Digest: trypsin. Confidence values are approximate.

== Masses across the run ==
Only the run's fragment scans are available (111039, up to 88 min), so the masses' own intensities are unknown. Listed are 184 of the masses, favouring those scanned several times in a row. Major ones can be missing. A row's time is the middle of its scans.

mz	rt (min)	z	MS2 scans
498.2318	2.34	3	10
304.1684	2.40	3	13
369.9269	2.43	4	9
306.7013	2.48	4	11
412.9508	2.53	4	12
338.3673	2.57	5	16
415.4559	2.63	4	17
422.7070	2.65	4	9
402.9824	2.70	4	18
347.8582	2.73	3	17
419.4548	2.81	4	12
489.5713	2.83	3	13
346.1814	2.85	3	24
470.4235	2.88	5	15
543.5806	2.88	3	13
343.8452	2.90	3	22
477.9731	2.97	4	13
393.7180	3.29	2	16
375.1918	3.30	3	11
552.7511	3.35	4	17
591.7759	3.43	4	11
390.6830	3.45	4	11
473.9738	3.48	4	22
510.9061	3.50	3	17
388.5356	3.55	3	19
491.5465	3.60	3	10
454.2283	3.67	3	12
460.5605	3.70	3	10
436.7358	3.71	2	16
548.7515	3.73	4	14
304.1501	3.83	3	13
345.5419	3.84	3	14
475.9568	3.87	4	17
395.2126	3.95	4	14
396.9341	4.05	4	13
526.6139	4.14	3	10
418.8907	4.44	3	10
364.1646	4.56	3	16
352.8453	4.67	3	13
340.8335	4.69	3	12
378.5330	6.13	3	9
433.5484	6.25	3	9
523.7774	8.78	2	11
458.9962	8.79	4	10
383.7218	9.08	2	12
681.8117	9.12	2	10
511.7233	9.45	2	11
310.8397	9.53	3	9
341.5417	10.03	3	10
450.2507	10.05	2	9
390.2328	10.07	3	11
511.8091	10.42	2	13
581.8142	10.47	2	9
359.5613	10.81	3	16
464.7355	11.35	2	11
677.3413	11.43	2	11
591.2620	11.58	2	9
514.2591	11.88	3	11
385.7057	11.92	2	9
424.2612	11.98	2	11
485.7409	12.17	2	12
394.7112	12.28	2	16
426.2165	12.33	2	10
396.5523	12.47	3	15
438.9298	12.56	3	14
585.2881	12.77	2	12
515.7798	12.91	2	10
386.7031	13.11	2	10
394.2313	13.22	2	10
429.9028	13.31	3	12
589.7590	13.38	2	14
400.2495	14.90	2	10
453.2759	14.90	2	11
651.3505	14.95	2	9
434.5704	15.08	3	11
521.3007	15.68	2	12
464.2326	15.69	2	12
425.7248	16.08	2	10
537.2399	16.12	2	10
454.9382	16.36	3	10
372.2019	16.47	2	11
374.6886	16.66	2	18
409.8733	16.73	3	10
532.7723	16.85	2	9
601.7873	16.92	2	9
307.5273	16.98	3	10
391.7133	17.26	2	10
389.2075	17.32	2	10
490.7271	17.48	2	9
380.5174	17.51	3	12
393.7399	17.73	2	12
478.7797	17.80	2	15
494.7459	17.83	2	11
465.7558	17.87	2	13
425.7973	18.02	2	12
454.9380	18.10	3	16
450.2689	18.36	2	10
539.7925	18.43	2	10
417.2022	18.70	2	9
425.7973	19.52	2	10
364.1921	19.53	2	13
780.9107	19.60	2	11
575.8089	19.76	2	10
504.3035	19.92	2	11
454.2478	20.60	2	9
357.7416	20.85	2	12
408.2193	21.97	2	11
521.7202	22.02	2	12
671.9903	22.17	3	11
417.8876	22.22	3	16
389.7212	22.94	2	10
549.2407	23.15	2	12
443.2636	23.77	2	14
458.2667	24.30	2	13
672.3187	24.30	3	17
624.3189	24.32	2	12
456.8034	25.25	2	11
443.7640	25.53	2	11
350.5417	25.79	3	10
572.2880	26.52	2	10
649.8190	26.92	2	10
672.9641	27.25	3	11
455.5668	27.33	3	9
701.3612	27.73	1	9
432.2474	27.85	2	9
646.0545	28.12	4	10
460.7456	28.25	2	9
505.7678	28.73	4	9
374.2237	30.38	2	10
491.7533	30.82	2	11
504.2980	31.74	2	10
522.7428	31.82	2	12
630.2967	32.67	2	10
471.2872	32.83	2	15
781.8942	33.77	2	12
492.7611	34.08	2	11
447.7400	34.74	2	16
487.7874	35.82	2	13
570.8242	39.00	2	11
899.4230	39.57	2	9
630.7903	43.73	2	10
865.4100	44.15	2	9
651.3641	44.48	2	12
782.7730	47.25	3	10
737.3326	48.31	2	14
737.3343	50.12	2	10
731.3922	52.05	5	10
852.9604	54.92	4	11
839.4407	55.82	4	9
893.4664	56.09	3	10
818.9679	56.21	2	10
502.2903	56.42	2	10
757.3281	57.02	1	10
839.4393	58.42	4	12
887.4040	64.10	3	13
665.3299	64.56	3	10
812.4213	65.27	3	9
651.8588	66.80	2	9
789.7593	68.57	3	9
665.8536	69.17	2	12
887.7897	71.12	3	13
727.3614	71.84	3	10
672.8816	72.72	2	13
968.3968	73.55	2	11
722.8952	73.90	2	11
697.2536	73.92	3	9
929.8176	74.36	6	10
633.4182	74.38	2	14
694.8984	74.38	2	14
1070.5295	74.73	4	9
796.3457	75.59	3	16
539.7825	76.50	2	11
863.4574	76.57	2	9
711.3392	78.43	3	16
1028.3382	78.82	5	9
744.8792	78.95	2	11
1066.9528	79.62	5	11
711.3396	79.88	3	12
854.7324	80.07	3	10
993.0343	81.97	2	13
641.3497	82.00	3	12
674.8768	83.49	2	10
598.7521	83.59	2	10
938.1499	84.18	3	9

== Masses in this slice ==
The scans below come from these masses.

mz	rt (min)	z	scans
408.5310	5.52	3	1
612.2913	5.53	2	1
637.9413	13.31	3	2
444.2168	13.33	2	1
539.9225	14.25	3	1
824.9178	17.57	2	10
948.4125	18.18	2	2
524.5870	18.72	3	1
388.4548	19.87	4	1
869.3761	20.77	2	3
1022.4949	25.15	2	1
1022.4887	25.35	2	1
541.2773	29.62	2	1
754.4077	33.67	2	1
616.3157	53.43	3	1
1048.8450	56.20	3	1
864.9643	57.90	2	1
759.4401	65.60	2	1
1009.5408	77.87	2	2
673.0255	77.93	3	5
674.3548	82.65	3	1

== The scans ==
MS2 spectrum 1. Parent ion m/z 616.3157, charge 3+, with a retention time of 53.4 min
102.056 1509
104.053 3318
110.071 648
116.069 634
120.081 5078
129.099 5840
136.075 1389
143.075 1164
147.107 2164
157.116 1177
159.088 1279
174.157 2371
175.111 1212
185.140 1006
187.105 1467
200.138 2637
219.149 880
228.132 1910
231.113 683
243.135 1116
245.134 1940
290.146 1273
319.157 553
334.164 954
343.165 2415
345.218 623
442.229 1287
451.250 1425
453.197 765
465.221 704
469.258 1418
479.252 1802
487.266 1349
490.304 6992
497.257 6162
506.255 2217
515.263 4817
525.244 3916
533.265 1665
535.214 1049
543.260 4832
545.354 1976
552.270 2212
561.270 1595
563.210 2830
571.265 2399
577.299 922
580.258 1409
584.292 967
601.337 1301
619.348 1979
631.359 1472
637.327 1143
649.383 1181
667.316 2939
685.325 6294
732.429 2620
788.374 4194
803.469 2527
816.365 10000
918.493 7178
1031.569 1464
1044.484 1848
Assignments:
y4+ 490.30
y5+ 619.35
y6+ 732.43
y7+ 803.47
y8+ 918.49
y9+ 1031.57
b7+ 685.33
b7++ 343.17
b8+ 816.37
b9++ 465.22
b10+ 1044.48
y5-H2O+ 601.34
b7-H2O+ 667.32
b7-H2O++ 334.16
a8+ 788.37
E immonium 102.06
M immonium 104.05
F immonium 120.08
Leading candidate: ARPGDSTMIDALEPFVK (very likely)

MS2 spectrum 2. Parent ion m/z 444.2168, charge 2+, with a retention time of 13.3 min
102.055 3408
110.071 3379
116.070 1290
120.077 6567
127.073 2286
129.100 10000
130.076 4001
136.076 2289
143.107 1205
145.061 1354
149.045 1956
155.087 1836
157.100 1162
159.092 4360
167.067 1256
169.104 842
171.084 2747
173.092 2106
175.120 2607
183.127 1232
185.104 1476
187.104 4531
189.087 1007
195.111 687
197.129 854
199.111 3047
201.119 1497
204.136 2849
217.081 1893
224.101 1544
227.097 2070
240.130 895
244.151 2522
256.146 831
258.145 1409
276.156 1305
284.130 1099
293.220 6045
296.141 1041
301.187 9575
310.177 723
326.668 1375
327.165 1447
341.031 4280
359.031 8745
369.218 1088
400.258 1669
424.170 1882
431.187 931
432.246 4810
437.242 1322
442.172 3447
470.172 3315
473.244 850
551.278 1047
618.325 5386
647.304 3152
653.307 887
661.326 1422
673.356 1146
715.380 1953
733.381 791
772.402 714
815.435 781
Assignments:
y2+ 276.16
y4+ 432.25
y5+ 618.33
y6+ 715.38
y7+ 772.40
y2-H2O+ 258.15
a2+ 145.06
E immonium 102.06
W immonium 159.09
Leading candidate: DGPWGVEK (very likely)

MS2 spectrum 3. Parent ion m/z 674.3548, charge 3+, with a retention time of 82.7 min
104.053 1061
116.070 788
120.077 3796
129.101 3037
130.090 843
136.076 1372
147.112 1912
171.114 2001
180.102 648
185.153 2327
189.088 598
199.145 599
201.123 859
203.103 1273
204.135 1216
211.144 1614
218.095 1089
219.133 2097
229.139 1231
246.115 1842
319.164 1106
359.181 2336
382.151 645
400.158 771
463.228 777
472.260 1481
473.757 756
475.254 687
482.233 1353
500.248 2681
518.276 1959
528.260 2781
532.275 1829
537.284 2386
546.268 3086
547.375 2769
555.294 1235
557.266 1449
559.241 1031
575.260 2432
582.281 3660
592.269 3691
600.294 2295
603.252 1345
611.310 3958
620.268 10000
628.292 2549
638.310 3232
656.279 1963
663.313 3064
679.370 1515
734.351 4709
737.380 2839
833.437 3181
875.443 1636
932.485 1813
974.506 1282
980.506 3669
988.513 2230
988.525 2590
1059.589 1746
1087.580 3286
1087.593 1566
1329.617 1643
Assignments:
y1+ 147.11
y2+ 204.14
y3+ 319.16
y4+ 482.23
y6+ 638.31
y7+ 737.38
y10+ 980.51
b3+ 359.18
b4+ 472.26
y1-H2O+ 129.10
a2+ 218.10
M immonium 104.05
Y immonium 136.08
Leading candidate: NMIIVPEMIGSVVGVYN(+0.98)GK (near certain)

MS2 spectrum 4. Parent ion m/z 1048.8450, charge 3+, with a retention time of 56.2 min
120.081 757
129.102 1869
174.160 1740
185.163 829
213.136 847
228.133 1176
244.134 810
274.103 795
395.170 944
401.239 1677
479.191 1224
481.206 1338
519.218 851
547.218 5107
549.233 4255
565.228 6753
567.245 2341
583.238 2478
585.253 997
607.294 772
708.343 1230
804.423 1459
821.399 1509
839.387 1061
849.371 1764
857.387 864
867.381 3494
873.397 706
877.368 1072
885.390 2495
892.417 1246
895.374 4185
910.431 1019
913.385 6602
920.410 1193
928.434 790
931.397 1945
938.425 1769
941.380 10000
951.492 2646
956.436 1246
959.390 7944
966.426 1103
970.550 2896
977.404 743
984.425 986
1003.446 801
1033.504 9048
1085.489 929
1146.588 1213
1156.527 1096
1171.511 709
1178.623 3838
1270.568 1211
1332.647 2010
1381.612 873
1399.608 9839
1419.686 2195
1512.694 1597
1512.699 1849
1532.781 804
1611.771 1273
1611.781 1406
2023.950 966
Assignments:
y5+ 607.29
y6+ 708.34
y9+ 1033.50
y10+ 1146.59
y12+ 1332.65
y13+ 1419.69
y14+ 1532.78
b8+ 956.44
b9+ 1085.49
b10+ 1156.53
b11+ 1270.57
b12+ 1399.61
b13+ 1512.69
b14+ 1611.77
y1-H2O+ 129.10
b12-H2O+ 1381.61
internal-SGE 274.10
internal-HQE 395.17
Leading candidate: DIGLEYHQEANEIVISGEIPDITTEETK as its M+1 isotope (very likely)

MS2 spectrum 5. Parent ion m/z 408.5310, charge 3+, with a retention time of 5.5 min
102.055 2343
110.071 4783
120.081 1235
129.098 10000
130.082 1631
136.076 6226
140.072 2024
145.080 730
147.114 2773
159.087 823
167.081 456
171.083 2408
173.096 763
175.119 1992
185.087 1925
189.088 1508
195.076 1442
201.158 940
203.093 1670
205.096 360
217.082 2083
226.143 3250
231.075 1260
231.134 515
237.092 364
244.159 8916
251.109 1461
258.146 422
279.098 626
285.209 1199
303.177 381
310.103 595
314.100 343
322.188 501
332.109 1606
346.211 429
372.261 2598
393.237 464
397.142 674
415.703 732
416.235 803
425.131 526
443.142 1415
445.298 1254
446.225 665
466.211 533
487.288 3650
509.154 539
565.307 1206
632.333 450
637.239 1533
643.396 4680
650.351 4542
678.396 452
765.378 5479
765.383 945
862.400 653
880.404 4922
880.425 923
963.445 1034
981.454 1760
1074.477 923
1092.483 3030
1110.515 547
Assignments:
y1+ 147.11
y3+ 372.26
y4+ 487.29
y5+ 650.35
y6+ 765.38
y7+ 880.40
y8+ 981.45
y7-H2O+ 862.40
y8-H2O+ 963.45
y9-H2O+ 1092.48
internal-TDD-H2O 314.10
internal-TDD 332.11
internal-DDYD 509.15
E immonium 102.06
Y immonium 136.08
Leading candidate: IETDDYDKPK (near certain)

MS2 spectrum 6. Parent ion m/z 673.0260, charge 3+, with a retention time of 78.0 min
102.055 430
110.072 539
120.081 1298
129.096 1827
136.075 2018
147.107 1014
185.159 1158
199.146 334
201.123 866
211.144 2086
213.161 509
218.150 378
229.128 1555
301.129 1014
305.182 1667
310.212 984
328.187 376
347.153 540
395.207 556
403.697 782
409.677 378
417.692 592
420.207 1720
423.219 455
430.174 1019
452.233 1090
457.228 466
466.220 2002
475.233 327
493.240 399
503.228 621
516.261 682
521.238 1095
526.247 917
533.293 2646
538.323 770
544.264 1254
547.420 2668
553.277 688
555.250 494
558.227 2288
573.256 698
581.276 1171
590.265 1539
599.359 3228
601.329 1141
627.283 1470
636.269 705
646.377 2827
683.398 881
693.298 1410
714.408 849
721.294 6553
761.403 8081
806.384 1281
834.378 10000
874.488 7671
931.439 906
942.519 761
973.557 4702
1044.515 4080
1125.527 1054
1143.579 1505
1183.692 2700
Assignments:
y2+ 218.15
y3+ 305.18
y4+ 420.21
y5+ 533.29
y6+ 646.38
y7+ 761.40
y8+ 874.49
y9+ 973.56
y11+ 1183.69
b2+ 301.13
b3+ 430.17
b4+ 558.23
b5+ 721.29
b6+ 834.38
b6++ 417.69
b7+ 931.44
b7++ 466.22
b8+ 1044.52
b9+ 1143.58
y2-NH3+ 201.12
y5-NH3+ 516.26
a5+ 693.30
a6+ 806.38
internal-LP 211.14
internal-LV 213.16
internal-PLV 310.21
internal-VID 328.19
internal-DIID 457.23
internal-PLVID 538.32
E immonium 102.06
H immonium 110.07
Y immonium 136.08
Leading candidate: YHEQYLPLVIDIIDSAK (near certain)

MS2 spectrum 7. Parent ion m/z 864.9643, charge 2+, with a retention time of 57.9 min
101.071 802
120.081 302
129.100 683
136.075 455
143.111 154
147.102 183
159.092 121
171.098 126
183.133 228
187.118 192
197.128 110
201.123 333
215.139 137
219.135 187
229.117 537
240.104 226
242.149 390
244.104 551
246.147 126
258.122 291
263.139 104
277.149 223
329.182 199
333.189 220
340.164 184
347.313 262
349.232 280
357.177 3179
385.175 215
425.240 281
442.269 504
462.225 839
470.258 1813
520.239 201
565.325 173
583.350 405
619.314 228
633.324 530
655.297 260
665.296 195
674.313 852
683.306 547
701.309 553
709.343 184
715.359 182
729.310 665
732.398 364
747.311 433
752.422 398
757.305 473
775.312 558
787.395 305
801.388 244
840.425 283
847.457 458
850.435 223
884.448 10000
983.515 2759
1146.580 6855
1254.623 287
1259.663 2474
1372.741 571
Assignments:
y3+ 333.19
y4+ 462.23
y6+ 674.31
y7+ 787.40
y8+ 884.45
y9+ 983.52
y10+ 1146.58
y11+ 1259.66
y12+ 1372.74
b2+ 229.12
b3+ 357.18
b4+ 470.26
b5+ 583.35
b5-H2O+ 565.33
a2+ 201.12
a3+ 329.18
a4+ 442.27
internal-VP 197.13
internal-QL 242.15
internal-YV 263.14
Q immonium 101.07
Y immonium 136.08
Leading candidate: LDQLIYVPLPDETGR (near certain)

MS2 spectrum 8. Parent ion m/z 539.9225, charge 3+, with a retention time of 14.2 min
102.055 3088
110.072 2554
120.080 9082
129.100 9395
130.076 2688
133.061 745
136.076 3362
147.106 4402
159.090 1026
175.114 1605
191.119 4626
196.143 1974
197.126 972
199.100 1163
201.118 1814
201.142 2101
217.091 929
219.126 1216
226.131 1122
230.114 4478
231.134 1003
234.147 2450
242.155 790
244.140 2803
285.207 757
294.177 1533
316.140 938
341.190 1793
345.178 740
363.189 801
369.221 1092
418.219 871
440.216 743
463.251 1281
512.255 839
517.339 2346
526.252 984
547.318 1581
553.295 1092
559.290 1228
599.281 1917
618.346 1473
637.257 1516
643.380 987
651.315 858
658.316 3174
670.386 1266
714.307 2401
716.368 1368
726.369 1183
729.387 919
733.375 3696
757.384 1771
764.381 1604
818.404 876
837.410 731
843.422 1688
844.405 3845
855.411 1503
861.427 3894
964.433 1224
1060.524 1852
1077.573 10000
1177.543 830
Assignments:
y5+ 599.28
y6+ 714.31
b6+ 658.32
b7+ 757.38
y2-H2O+ 244.14
a7+ 729.39
E immonium 102.06
F immonium 120.08
Y immonium 136.08
Leading candidate: LRDSGEVFDSSYSR (very likely)

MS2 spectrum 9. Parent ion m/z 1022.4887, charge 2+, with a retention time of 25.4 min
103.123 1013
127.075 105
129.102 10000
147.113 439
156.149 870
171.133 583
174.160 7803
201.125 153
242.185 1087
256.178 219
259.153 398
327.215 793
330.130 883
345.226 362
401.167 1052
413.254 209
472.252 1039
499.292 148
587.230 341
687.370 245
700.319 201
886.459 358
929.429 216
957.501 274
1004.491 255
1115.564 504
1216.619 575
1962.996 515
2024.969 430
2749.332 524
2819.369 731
Assignments:
y1+ 147.11
y6+ 687.37
y8+ 886.46
y9+ 957.50
y11+ 1115.56
y12+ 1216.62
b3+ 330.13
b4+ 401.17
b6+ 587.23
b7+ 700.32
b9+ 929.43
y1-H2O+ 129.10
Leading candidate: (+42.01)-SEAAADLQTGTAAQNTPVEK (very likely)

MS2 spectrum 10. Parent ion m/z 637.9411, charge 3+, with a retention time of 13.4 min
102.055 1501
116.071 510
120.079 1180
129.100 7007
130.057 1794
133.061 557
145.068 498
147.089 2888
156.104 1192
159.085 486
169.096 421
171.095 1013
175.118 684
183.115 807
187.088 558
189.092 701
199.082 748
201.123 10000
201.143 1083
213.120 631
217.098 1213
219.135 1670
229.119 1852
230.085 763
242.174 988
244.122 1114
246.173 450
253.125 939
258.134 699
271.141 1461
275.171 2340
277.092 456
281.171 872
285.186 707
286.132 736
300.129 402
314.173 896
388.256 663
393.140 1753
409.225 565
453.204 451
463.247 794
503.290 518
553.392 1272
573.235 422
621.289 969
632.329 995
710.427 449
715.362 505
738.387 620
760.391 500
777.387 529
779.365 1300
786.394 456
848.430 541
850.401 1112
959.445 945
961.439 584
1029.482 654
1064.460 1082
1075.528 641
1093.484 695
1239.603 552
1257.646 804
Assignments:
y2+ 275.17
y3+ 388.26
y4+ 503.29
y5+ 632.33
y6+ 779.37
y7+ 850.40
y9+ 1093.48
b2+ 229.12
y6-CH4SO+ 715.36
y8-NH3+ 961.44
y9-CH4SO+ 1029.48
a2+ 201.12
E immonium 102.06
Leading candidate: DIGSESTEDQAM(+15.99)EDIKQ (near certain)

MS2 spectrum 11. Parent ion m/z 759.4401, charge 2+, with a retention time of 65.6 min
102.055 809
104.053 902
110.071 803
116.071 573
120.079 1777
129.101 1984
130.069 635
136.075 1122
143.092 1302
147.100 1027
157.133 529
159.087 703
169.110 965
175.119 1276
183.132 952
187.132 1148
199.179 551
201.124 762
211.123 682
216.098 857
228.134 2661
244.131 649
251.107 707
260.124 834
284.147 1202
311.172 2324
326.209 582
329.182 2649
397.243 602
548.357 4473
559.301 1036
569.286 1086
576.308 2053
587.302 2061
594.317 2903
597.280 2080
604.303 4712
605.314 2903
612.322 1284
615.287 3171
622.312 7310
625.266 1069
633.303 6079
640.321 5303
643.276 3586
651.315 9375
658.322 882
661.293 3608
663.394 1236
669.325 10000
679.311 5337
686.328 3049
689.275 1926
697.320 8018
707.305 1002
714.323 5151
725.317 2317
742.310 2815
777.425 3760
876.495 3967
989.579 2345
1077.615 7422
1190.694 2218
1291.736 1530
Assignments:
y1+ 175.12
y4+ 548.36
y6+ 777.43
y7+ 876.50
y8+ 989.58
b2+ 228.13
b3+ 329.18
b3-H2O+ 311.17
F immonium 120.08
Leading candidate: INTLSLVNDFIIR (near certain)

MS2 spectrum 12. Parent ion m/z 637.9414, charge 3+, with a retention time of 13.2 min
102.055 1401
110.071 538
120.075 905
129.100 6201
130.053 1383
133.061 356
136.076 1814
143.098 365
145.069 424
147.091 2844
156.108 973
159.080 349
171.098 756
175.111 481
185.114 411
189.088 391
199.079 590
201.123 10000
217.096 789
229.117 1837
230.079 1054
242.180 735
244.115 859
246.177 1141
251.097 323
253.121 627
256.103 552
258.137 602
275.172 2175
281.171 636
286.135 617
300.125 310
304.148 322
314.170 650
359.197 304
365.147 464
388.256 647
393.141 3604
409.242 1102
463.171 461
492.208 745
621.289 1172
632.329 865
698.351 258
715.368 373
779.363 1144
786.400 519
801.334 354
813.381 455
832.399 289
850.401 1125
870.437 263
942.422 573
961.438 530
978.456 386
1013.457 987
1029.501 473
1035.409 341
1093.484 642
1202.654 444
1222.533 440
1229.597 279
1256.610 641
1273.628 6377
The same precursor as scan 10 and at about the same time. Shared peaks include that scan's b2+, y2+, y3+, y5+, y6+, y7+ and y9+.
Assignments:
y2+ 275.17
y3+ 388.26
y5+ 632.33
y6+ 779.36
y7+ 850.40
y8+ 978.46
y9+ 1093.48
y10+ 1222.53
b2+ 229.12
b3+ 286.14
y6-CH4SO+ 715.37
y7-CH4SO+ 786.40
y7-H2O+ 832.40
y8-NH3+ 961.44
b8-H2O+ 801.33
a2+ 201.12
E immonium 102.06
Leading candidate: DIGSESTEDQAM(+15.99)EDIKQ (near certain)

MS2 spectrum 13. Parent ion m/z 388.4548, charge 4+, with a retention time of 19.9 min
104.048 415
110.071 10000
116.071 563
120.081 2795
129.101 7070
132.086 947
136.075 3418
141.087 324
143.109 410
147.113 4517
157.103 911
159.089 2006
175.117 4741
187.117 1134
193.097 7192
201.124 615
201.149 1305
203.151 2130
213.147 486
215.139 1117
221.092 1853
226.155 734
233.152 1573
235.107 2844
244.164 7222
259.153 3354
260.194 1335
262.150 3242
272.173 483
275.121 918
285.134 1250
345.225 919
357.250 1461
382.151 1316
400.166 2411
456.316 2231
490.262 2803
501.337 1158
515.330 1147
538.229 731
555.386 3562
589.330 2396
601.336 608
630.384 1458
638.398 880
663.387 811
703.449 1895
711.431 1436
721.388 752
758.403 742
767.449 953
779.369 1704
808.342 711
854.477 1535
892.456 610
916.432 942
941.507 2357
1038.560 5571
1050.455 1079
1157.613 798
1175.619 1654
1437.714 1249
Assignments:
y1+ 147.11
y2+ 260.19
y4+ 501.34
y5+ 630.38
y6+ 767.45
y7+ 854.48
y8+ 941.51
y9+ 1038.56
y10+ 1175.62
y12+ 1437.71
y1-H2O+ 129.10
y10-H2O+ 1157.61
a2+ 201.12
internal-PSSHE 538.23
H immonium 110.07
F immonium 120.08
Leading candidate: IDFHPSSHELQIK (near certain)

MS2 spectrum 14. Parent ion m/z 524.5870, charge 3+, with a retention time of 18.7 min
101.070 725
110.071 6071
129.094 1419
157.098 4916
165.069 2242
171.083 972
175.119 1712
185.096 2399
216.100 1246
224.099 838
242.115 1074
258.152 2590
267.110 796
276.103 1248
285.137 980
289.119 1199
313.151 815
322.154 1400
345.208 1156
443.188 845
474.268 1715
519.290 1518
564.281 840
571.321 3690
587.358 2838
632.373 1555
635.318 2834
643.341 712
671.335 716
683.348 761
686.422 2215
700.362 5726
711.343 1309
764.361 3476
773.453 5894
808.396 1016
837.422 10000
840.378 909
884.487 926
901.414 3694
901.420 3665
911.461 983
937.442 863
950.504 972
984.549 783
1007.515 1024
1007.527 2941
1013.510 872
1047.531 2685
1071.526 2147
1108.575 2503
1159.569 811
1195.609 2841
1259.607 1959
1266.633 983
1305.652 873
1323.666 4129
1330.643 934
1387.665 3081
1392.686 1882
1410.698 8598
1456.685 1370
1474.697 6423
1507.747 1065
Assignments:
y1+ 175.12
y2+ 322.15
y4+ 564.28
y5+ 635.32
y6+ 764.36
y7+ 901.42
y9+ 1071.53
y11+ 1259.61
y12+ 1330.64
y13+ 1387.67
y14+ 1474.70
b3+ 242.12
b4+ 313.15
b8+ 671.34
b9+ 808.40
b10+ 937.44
y5-CH4SO+ 571.32
y6-CH4SO+ 700.36
y7-CH4SO+ 837.42
y8-CH4SO+ 950.50
y9-CH4SO+ 1007.53
y10-CH4SO+ 1108.58
y11-CH4SO+ 1195.61
y13-CH4SO+ 1323.67
y14-CH4SO+ 1410.70
y14-H2O+ 1456.69
a2+ 157.10
a8+ 643.34
internal-SGA 216.10
H immonium 110.07
Leading candidate: PSGASTGIHEALEM(+15.99)R (near certain)

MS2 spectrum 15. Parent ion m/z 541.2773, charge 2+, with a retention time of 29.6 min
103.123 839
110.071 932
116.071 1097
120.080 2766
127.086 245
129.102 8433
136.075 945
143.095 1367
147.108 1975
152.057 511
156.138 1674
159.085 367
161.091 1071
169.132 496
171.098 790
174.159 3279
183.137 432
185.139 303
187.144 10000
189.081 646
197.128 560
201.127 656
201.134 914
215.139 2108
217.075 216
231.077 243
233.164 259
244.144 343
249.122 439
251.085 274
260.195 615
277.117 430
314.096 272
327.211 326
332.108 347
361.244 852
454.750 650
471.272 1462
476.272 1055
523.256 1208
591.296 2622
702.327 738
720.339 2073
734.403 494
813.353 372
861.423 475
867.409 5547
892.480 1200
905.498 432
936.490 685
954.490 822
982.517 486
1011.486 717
Assignments:
y2+ 260.20
y3+ 361.24
y4+ 476.27
y5+ 591.30
y6+ 720.34
y7+ 867.41
b2+ 215.14
y1-H2O+ 129.10
y6-H2O+ 702.33
b2-H2O+ 197.13
a2+ 187.14
internal-FE-CO 249.12
internal-FE 277.12
internal-N(+0.98)DT-H2O 314.10
internal-N(+0.98)DT 332.11
F immonium 120.08
Leading candidate: TLFEN(+0.98)DTIK (near certain)

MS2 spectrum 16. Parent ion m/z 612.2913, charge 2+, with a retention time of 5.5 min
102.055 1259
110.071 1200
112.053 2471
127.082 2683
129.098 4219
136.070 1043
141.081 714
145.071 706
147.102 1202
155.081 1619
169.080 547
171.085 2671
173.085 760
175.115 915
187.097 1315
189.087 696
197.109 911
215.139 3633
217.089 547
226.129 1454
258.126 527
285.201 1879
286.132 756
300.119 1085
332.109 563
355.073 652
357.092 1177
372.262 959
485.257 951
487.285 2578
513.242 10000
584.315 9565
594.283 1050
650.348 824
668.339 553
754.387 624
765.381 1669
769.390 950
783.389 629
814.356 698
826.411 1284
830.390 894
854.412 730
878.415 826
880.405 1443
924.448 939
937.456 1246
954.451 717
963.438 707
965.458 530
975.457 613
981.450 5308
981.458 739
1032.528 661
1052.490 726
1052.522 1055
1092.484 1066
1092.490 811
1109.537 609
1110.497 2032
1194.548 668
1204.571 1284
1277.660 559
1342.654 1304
The same neutral mass as scan 5, in a different charge state and at about the same time. Shared peaks include scan 5's y3+, y4+, y5+, y6+, y7+ and y8+.
Assignments:
y3+ 372.26
y4+ 487.29
y5+ 650.35
y6+ 765.38
y7+ 880.41
y8+ 981.45
y9+ 1110.50
y8-H2O+ 963.44
y9-H2O+ 1092.48
a2+ 215.14
internal-TDD 332.11
E immonium 102.06
Leading candidate: IETDDYDKPK (near certain)

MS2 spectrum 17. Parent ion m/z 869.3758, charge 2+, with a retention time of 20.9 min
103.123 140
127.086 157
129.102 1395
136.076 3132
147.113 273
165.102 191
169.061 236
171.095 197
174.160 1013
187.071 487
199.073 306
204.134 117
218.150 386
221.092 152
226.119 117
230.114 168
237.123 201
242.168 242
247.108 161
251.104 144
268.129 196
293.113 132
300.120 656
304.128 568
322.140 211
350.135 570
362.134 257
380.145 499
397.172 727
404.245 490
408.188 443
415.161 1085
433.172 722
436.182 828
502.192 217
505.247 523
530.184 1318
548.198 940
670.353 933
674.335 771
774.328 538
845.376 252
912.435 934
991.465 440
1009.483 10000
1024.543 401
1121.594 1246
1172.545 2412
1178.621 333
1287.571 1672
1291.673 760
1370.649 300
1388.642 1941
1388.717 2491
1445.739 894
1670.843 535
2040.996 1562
Assignments:
y1+ 147.11
y2+ 218.15
y4+ 404.25
y8+ 912.44
y9+ 1009.48
y9++ 505.25
y10+ 1172.55
y11+ 1287.57
b2+ 187.07
b3+ 350.14
y1-H2O+ 129.10
y9-H2O+ 991.47
b2-H2O+ 169.06
b4-H2O+ 433.17
b5-H2O+ 548.20
a3+ 322.14
internal-GY 221.09
internal-SY 251.10
internal-YE 293.11
internal-YTD-H2O 362.13
internal-YTD 380.15
Y immonium 136.08
Leading candidate: EGYTDYPSYEESVAK (near certain)

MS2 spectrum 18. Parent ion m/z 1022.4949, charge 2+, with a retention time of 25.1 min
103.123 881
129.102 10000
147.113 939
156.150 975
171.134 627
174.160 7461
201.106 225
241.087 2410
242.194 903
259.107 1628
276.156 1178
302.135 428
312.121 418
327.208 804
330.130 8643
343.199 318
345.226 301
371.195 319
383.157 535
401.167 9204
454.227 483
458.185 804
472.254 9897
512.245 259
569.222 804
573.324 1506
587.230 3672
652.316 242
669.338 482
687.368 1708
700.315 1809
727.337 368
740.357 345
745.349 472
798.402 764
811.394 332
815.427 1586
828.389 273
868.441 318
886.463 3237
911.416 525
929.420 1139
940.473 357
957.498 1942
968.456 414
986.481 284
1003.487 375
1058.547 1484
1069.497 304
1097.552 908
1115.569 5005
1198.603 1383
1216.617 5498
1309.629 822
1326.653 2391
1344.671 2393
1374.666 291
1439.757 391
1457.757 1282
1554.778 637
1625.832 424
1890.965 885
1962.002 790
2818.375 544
The same precursor as scan 9 and at about the same time. The peaks in common include that scan's b7+, b9+, y1+, y6+, y8+, y9+, y11+ and y12+.
Assignments:
y1+ 147.11
y2+ 276.16
y5+ 573.32
y6+ 687.37
y7+ 815.43
y8+ 886.46
y9+ 957.50
y10+ 1058.55
y11+ 1115.57
y12+ 1216.62
y13+ 1344.67
y14+ 1457.76
b3+ 330.13
b4+ 401.17
b6+ 587.23
b7+ 700.32
b9+ 929.42
y1-H2O+ 129.10
y7-NH3+ 798.40
y9-NH3+ 940.47
y11-H2O+ 1097.55
y12-H2O+ 1198.60
y13-H2O+ 1326.65
y14-H2O+ 1439.76
y15-H2O+ 1554.78
b3-H2O+ 312.12
b4-H2O+ 383.16
b6-H2O+ 569.22
b9-H2O+ 911.42
a3+ 302.14
internal-LQT 343.20
internal-AADL 371.20
Leading candidate: (+42.01)-SEAAADLQTGTAAQNTPVEK (near certain)

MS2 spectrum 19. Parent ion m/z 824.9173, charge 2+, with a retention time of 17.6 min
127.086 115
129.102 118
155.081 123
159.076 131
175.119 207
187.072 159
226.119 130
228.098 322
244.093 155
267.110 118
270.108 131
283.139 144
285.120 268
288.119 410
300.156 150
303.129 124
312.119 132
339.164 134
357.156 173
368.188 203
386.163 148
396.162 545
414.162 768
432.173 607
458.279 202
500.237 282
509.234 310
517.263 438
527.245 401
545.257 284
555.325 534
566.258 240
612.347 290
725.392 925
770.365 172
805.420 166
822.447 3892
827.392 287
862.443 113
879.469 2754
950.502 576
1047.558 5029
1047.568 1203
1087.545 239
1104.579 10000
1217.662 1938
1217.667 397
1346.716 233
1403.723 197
Assignments:
y1+ 175.12
y5+ 555.33
y6+ 612.35
y7+ 725.39
y8+ 822.45
y9+ 879.47
y10+ 950.50
y11+ 1047.56
y12+ 1104.58
y13+ 1217.66
y14+ 1346.72
y15+ 1403.72
b4+ 303.13
b5+ 432.17
b6+ 545.26
b9+ 770.37
b10+ 827.39
y8-NH3+ 805.42
y9-NH3+ 862.44
y12-NH3+ 1087.55
b3-H2O+ 228.10
b4-H2O+ 285.12
b5-H2O+ 414.16
b6-H2O+ 527.25
a6+ 517.26
internal-GP-CO 127.09
internal-GP 155.08
internal-TG 159.08
internal-GE 187.07
internal-GPA 226.12
internal-TGE-H2O 270.11
internal-GPAG 283.14
internal-TGE 288.12
internal-GEI 300.16
internal-AGPP(+15.99) 339.16
Leading candidate: GSTGEIGPAGPP(+15.99)GPP(+15.99)GLR (likely)

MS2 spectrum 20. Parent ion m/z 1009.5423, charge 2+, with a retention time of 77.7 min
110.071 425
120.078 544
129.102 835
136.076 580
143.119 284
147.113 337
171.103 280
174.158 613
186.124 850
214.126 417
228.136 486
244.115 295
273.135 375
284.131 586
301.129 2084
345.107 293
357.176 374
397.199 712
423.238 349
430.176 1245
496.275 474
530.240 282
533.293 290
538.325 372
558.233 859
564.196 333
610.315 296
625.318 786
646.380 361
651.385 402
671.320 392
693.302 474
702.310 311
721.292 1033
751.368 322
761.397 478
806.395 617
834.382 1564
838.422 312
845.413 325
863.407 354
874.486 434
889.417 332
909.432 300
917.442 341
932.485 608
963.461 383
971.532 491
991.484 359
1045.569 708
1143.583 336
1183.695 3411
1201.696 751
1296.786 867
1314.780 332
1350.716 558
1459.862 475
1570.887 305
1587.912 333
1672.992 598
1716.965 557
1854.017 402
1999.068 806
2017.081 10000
Assignments:
y1+ 147.11
y5+ 533.29
y6+ 646.38
y7+ 761.40
y8+ 874.49
y11+ 1183.70
y12+ 1296.79
y13+ 1459.86
y14+ 1587.91
y15+ 1716.97
y16+ 1854.02
b2+ 301.13
b3+ 430.18
b4+ 558.23
b5+ 721.29
b6+ 834.38
b9+ 1143.58
y1-H2O+ 129.10
y14-NH3+ 1570.89
a2+ 273.14
a4+ 530.24
a5+ 693.30
parent+ 2017.08
internal-PLVID 538.33
H immonium 110.07
Y immonium 136.08
Leading candidate: YHEQYLPLVIDIIDSAK as its M+1 isotope (near certain)

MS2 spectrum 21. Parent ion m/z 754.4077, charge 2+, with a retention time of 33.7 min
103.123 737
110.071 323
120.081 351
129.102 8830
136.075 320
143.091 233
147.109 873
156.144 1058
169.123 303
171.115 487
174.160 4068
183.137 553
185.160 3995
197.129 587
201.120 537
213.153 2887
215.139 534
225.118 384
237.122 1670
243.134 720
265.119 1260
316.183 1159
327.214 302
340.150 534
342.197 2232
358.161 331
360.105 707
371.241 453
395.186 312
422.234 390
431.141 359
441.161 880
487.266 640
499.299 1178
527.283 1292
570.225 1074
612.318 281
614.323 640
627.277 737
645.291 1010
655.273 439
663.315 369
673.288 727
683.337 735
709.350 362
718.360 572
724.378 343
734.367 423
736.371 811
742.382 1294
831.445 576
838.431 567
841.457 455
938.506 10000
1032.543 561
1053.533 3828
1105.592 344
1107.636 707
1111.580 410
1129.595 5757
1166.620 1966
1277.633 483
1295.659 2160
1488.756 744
Assignments:
y3+ 371.24
y4+ 499.30
y5+ 614.32
y6+ 742.38
y7+ 841.46
y8+ 938.51
y9+ 1053.53
y10+ 1166.62
y11+ 1295.66
b3+ 342.20
y6-H2O+ 724.38
y11-H2O+ 1277.63
internal-EID-H2O 340.15
internal-EID 358.16
Leading candidate: VIEIDPVQDQPVR (near certain)

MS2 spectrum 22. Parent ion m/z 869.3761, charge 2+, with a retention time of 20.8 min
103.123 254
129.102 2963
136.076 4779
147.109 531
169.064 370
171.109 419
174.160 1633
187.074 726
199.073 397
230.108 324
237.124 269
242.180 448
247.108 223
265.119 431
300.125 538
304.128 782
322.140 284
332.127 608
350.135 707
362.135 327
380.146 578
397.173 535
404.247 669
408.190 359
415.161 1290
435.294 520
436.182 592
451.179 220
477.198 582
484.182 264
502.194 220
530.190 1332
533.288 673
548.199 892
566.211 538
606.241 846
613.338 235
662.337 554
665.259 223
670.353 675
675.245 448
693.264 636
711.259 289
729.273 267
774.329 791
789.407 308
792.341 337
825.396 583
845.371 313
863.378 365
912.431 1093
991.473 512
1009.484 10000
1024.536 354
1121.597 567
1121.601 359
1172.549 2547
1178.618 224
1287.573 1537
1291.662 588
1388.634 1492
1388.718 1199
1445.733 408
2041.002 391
Same precursor as scan 17 and at about the same time. The peaks in common include scan 17's b2+, b3+, y4+, y8+, y9+, y10+ and y11+.
Assignments:
y4+ 404.25
y5+ 533.29
y6+ 662.34
y7+ 825.40
y8+ 912.43
y9+ 1009.48
y10+ 1172.55
y11+ 1287.57
y12+ 1388.63
b2+ 187.07
b3+ 350.14
b4+ 451.18
b5+ 566.21
b6+ 729.27
y1-H2O+ 129.10
y9-H2O+ 991.47
b2-H2O+ 169.06
b3-H2O+ 332.13
b5-H2O+ 548.20
b6-H2O+ 711.26
a3+ 322.14
internal-YT-CO 237.12
internal-YT-H2O 247.11
internal-YT 265.12
internal-YTD-H2O 362.14
internal-YTD 380.15
internal-TDYP 477.20
internal-PSYEE 606.24
Y immonium 136.08
Leading candidate: EGYTDYPSYEESVAK (near certain)

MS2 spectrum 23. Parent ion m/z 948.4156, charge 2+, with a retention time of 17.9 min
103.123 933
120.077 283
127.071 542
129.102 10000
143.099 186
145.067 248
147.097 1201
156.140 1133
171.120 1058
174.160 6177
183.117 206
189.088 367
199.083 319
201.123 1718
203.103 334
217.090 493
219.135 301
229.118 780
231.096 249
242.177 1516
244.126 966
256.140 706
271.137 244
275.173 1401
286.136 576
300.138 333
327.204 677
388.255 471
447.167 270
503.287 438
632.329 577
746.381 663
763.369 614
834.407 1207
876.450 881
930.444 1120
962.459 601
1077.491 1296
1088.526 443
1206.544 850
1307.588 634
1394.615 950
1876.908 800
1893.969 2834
Compared with scan 10, this peptide measures about 15.98 Da lighter. Shared peaks include that scan's b2+, y2+, y3+, y4+ and y5+. Shifted by that mass: scan 10's y6+ to 763.37, y7+ to 834.41, y9+ to 1077.49.
Assignments:
y2+ 275.17
y3+ 388.26
y4+ 503.29
y5+ 632.33
y6+ 763.37
y7+ 834.41
y8+ 962.46
y9+ 1077.49
y10+ 1206.54
y11+ 1307.59
y12+ 1394.62
b2+ 229.12
b3+ 286.14
a2+ 201.12
Leading candidate: DIGSESTEDQAMEDIKQ (near certain)

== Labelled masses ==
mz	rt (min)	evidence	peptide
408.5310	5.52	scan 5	IETDDYDKPK
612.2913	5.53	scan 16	IETDDYDKPK
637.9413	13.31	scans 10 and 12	DIGSESTEDQAM(+15.99)EDIKQ
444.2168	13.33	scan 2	DGPWGVEK
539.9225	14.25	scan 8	LRDSGEVFDSSYSR
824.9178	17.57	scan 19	GSTGEIGPAGPP(+15.99)GPP(+15.99)GLR (uncertain)
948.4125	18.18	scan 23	DIGSESTEDQAMEDIKQ
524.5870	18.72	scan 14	PSGASTGIHEALEM(+15.99)R
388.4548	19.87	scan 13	IDFHPSSHELQIK
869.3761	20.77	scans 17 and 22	EGYTDYPSYEESVAK
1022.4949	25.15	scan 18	(+42.01)-SEAAADLQTGTAAQNTPVEK
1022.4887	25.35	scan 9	(+42.01)-SEAAADLQTGTAAQNTPVEK
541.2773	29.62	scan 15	TLFEN(+0.98)DTIK
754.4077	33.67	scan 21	VIEIDPVQDQPVR
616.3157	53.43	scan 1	ARPGDSTMIDALEPFVK
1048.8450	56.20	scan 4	DIGLEYHQEANEIVISGEIPDITTEETK as its M+1 isotope
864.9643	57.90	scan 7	LDQLIYVPLPDETGR
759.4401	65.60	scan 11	INTLSLVNDFIIR
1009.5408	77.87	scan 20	YHEQYLPLVIDIIDSAK as its M+1 isotope
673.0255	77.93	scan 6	YHEQYLPLVIDIIDSAK
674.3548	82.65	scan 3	NMIIVPEMIGSVVGVYN(+0.98)GK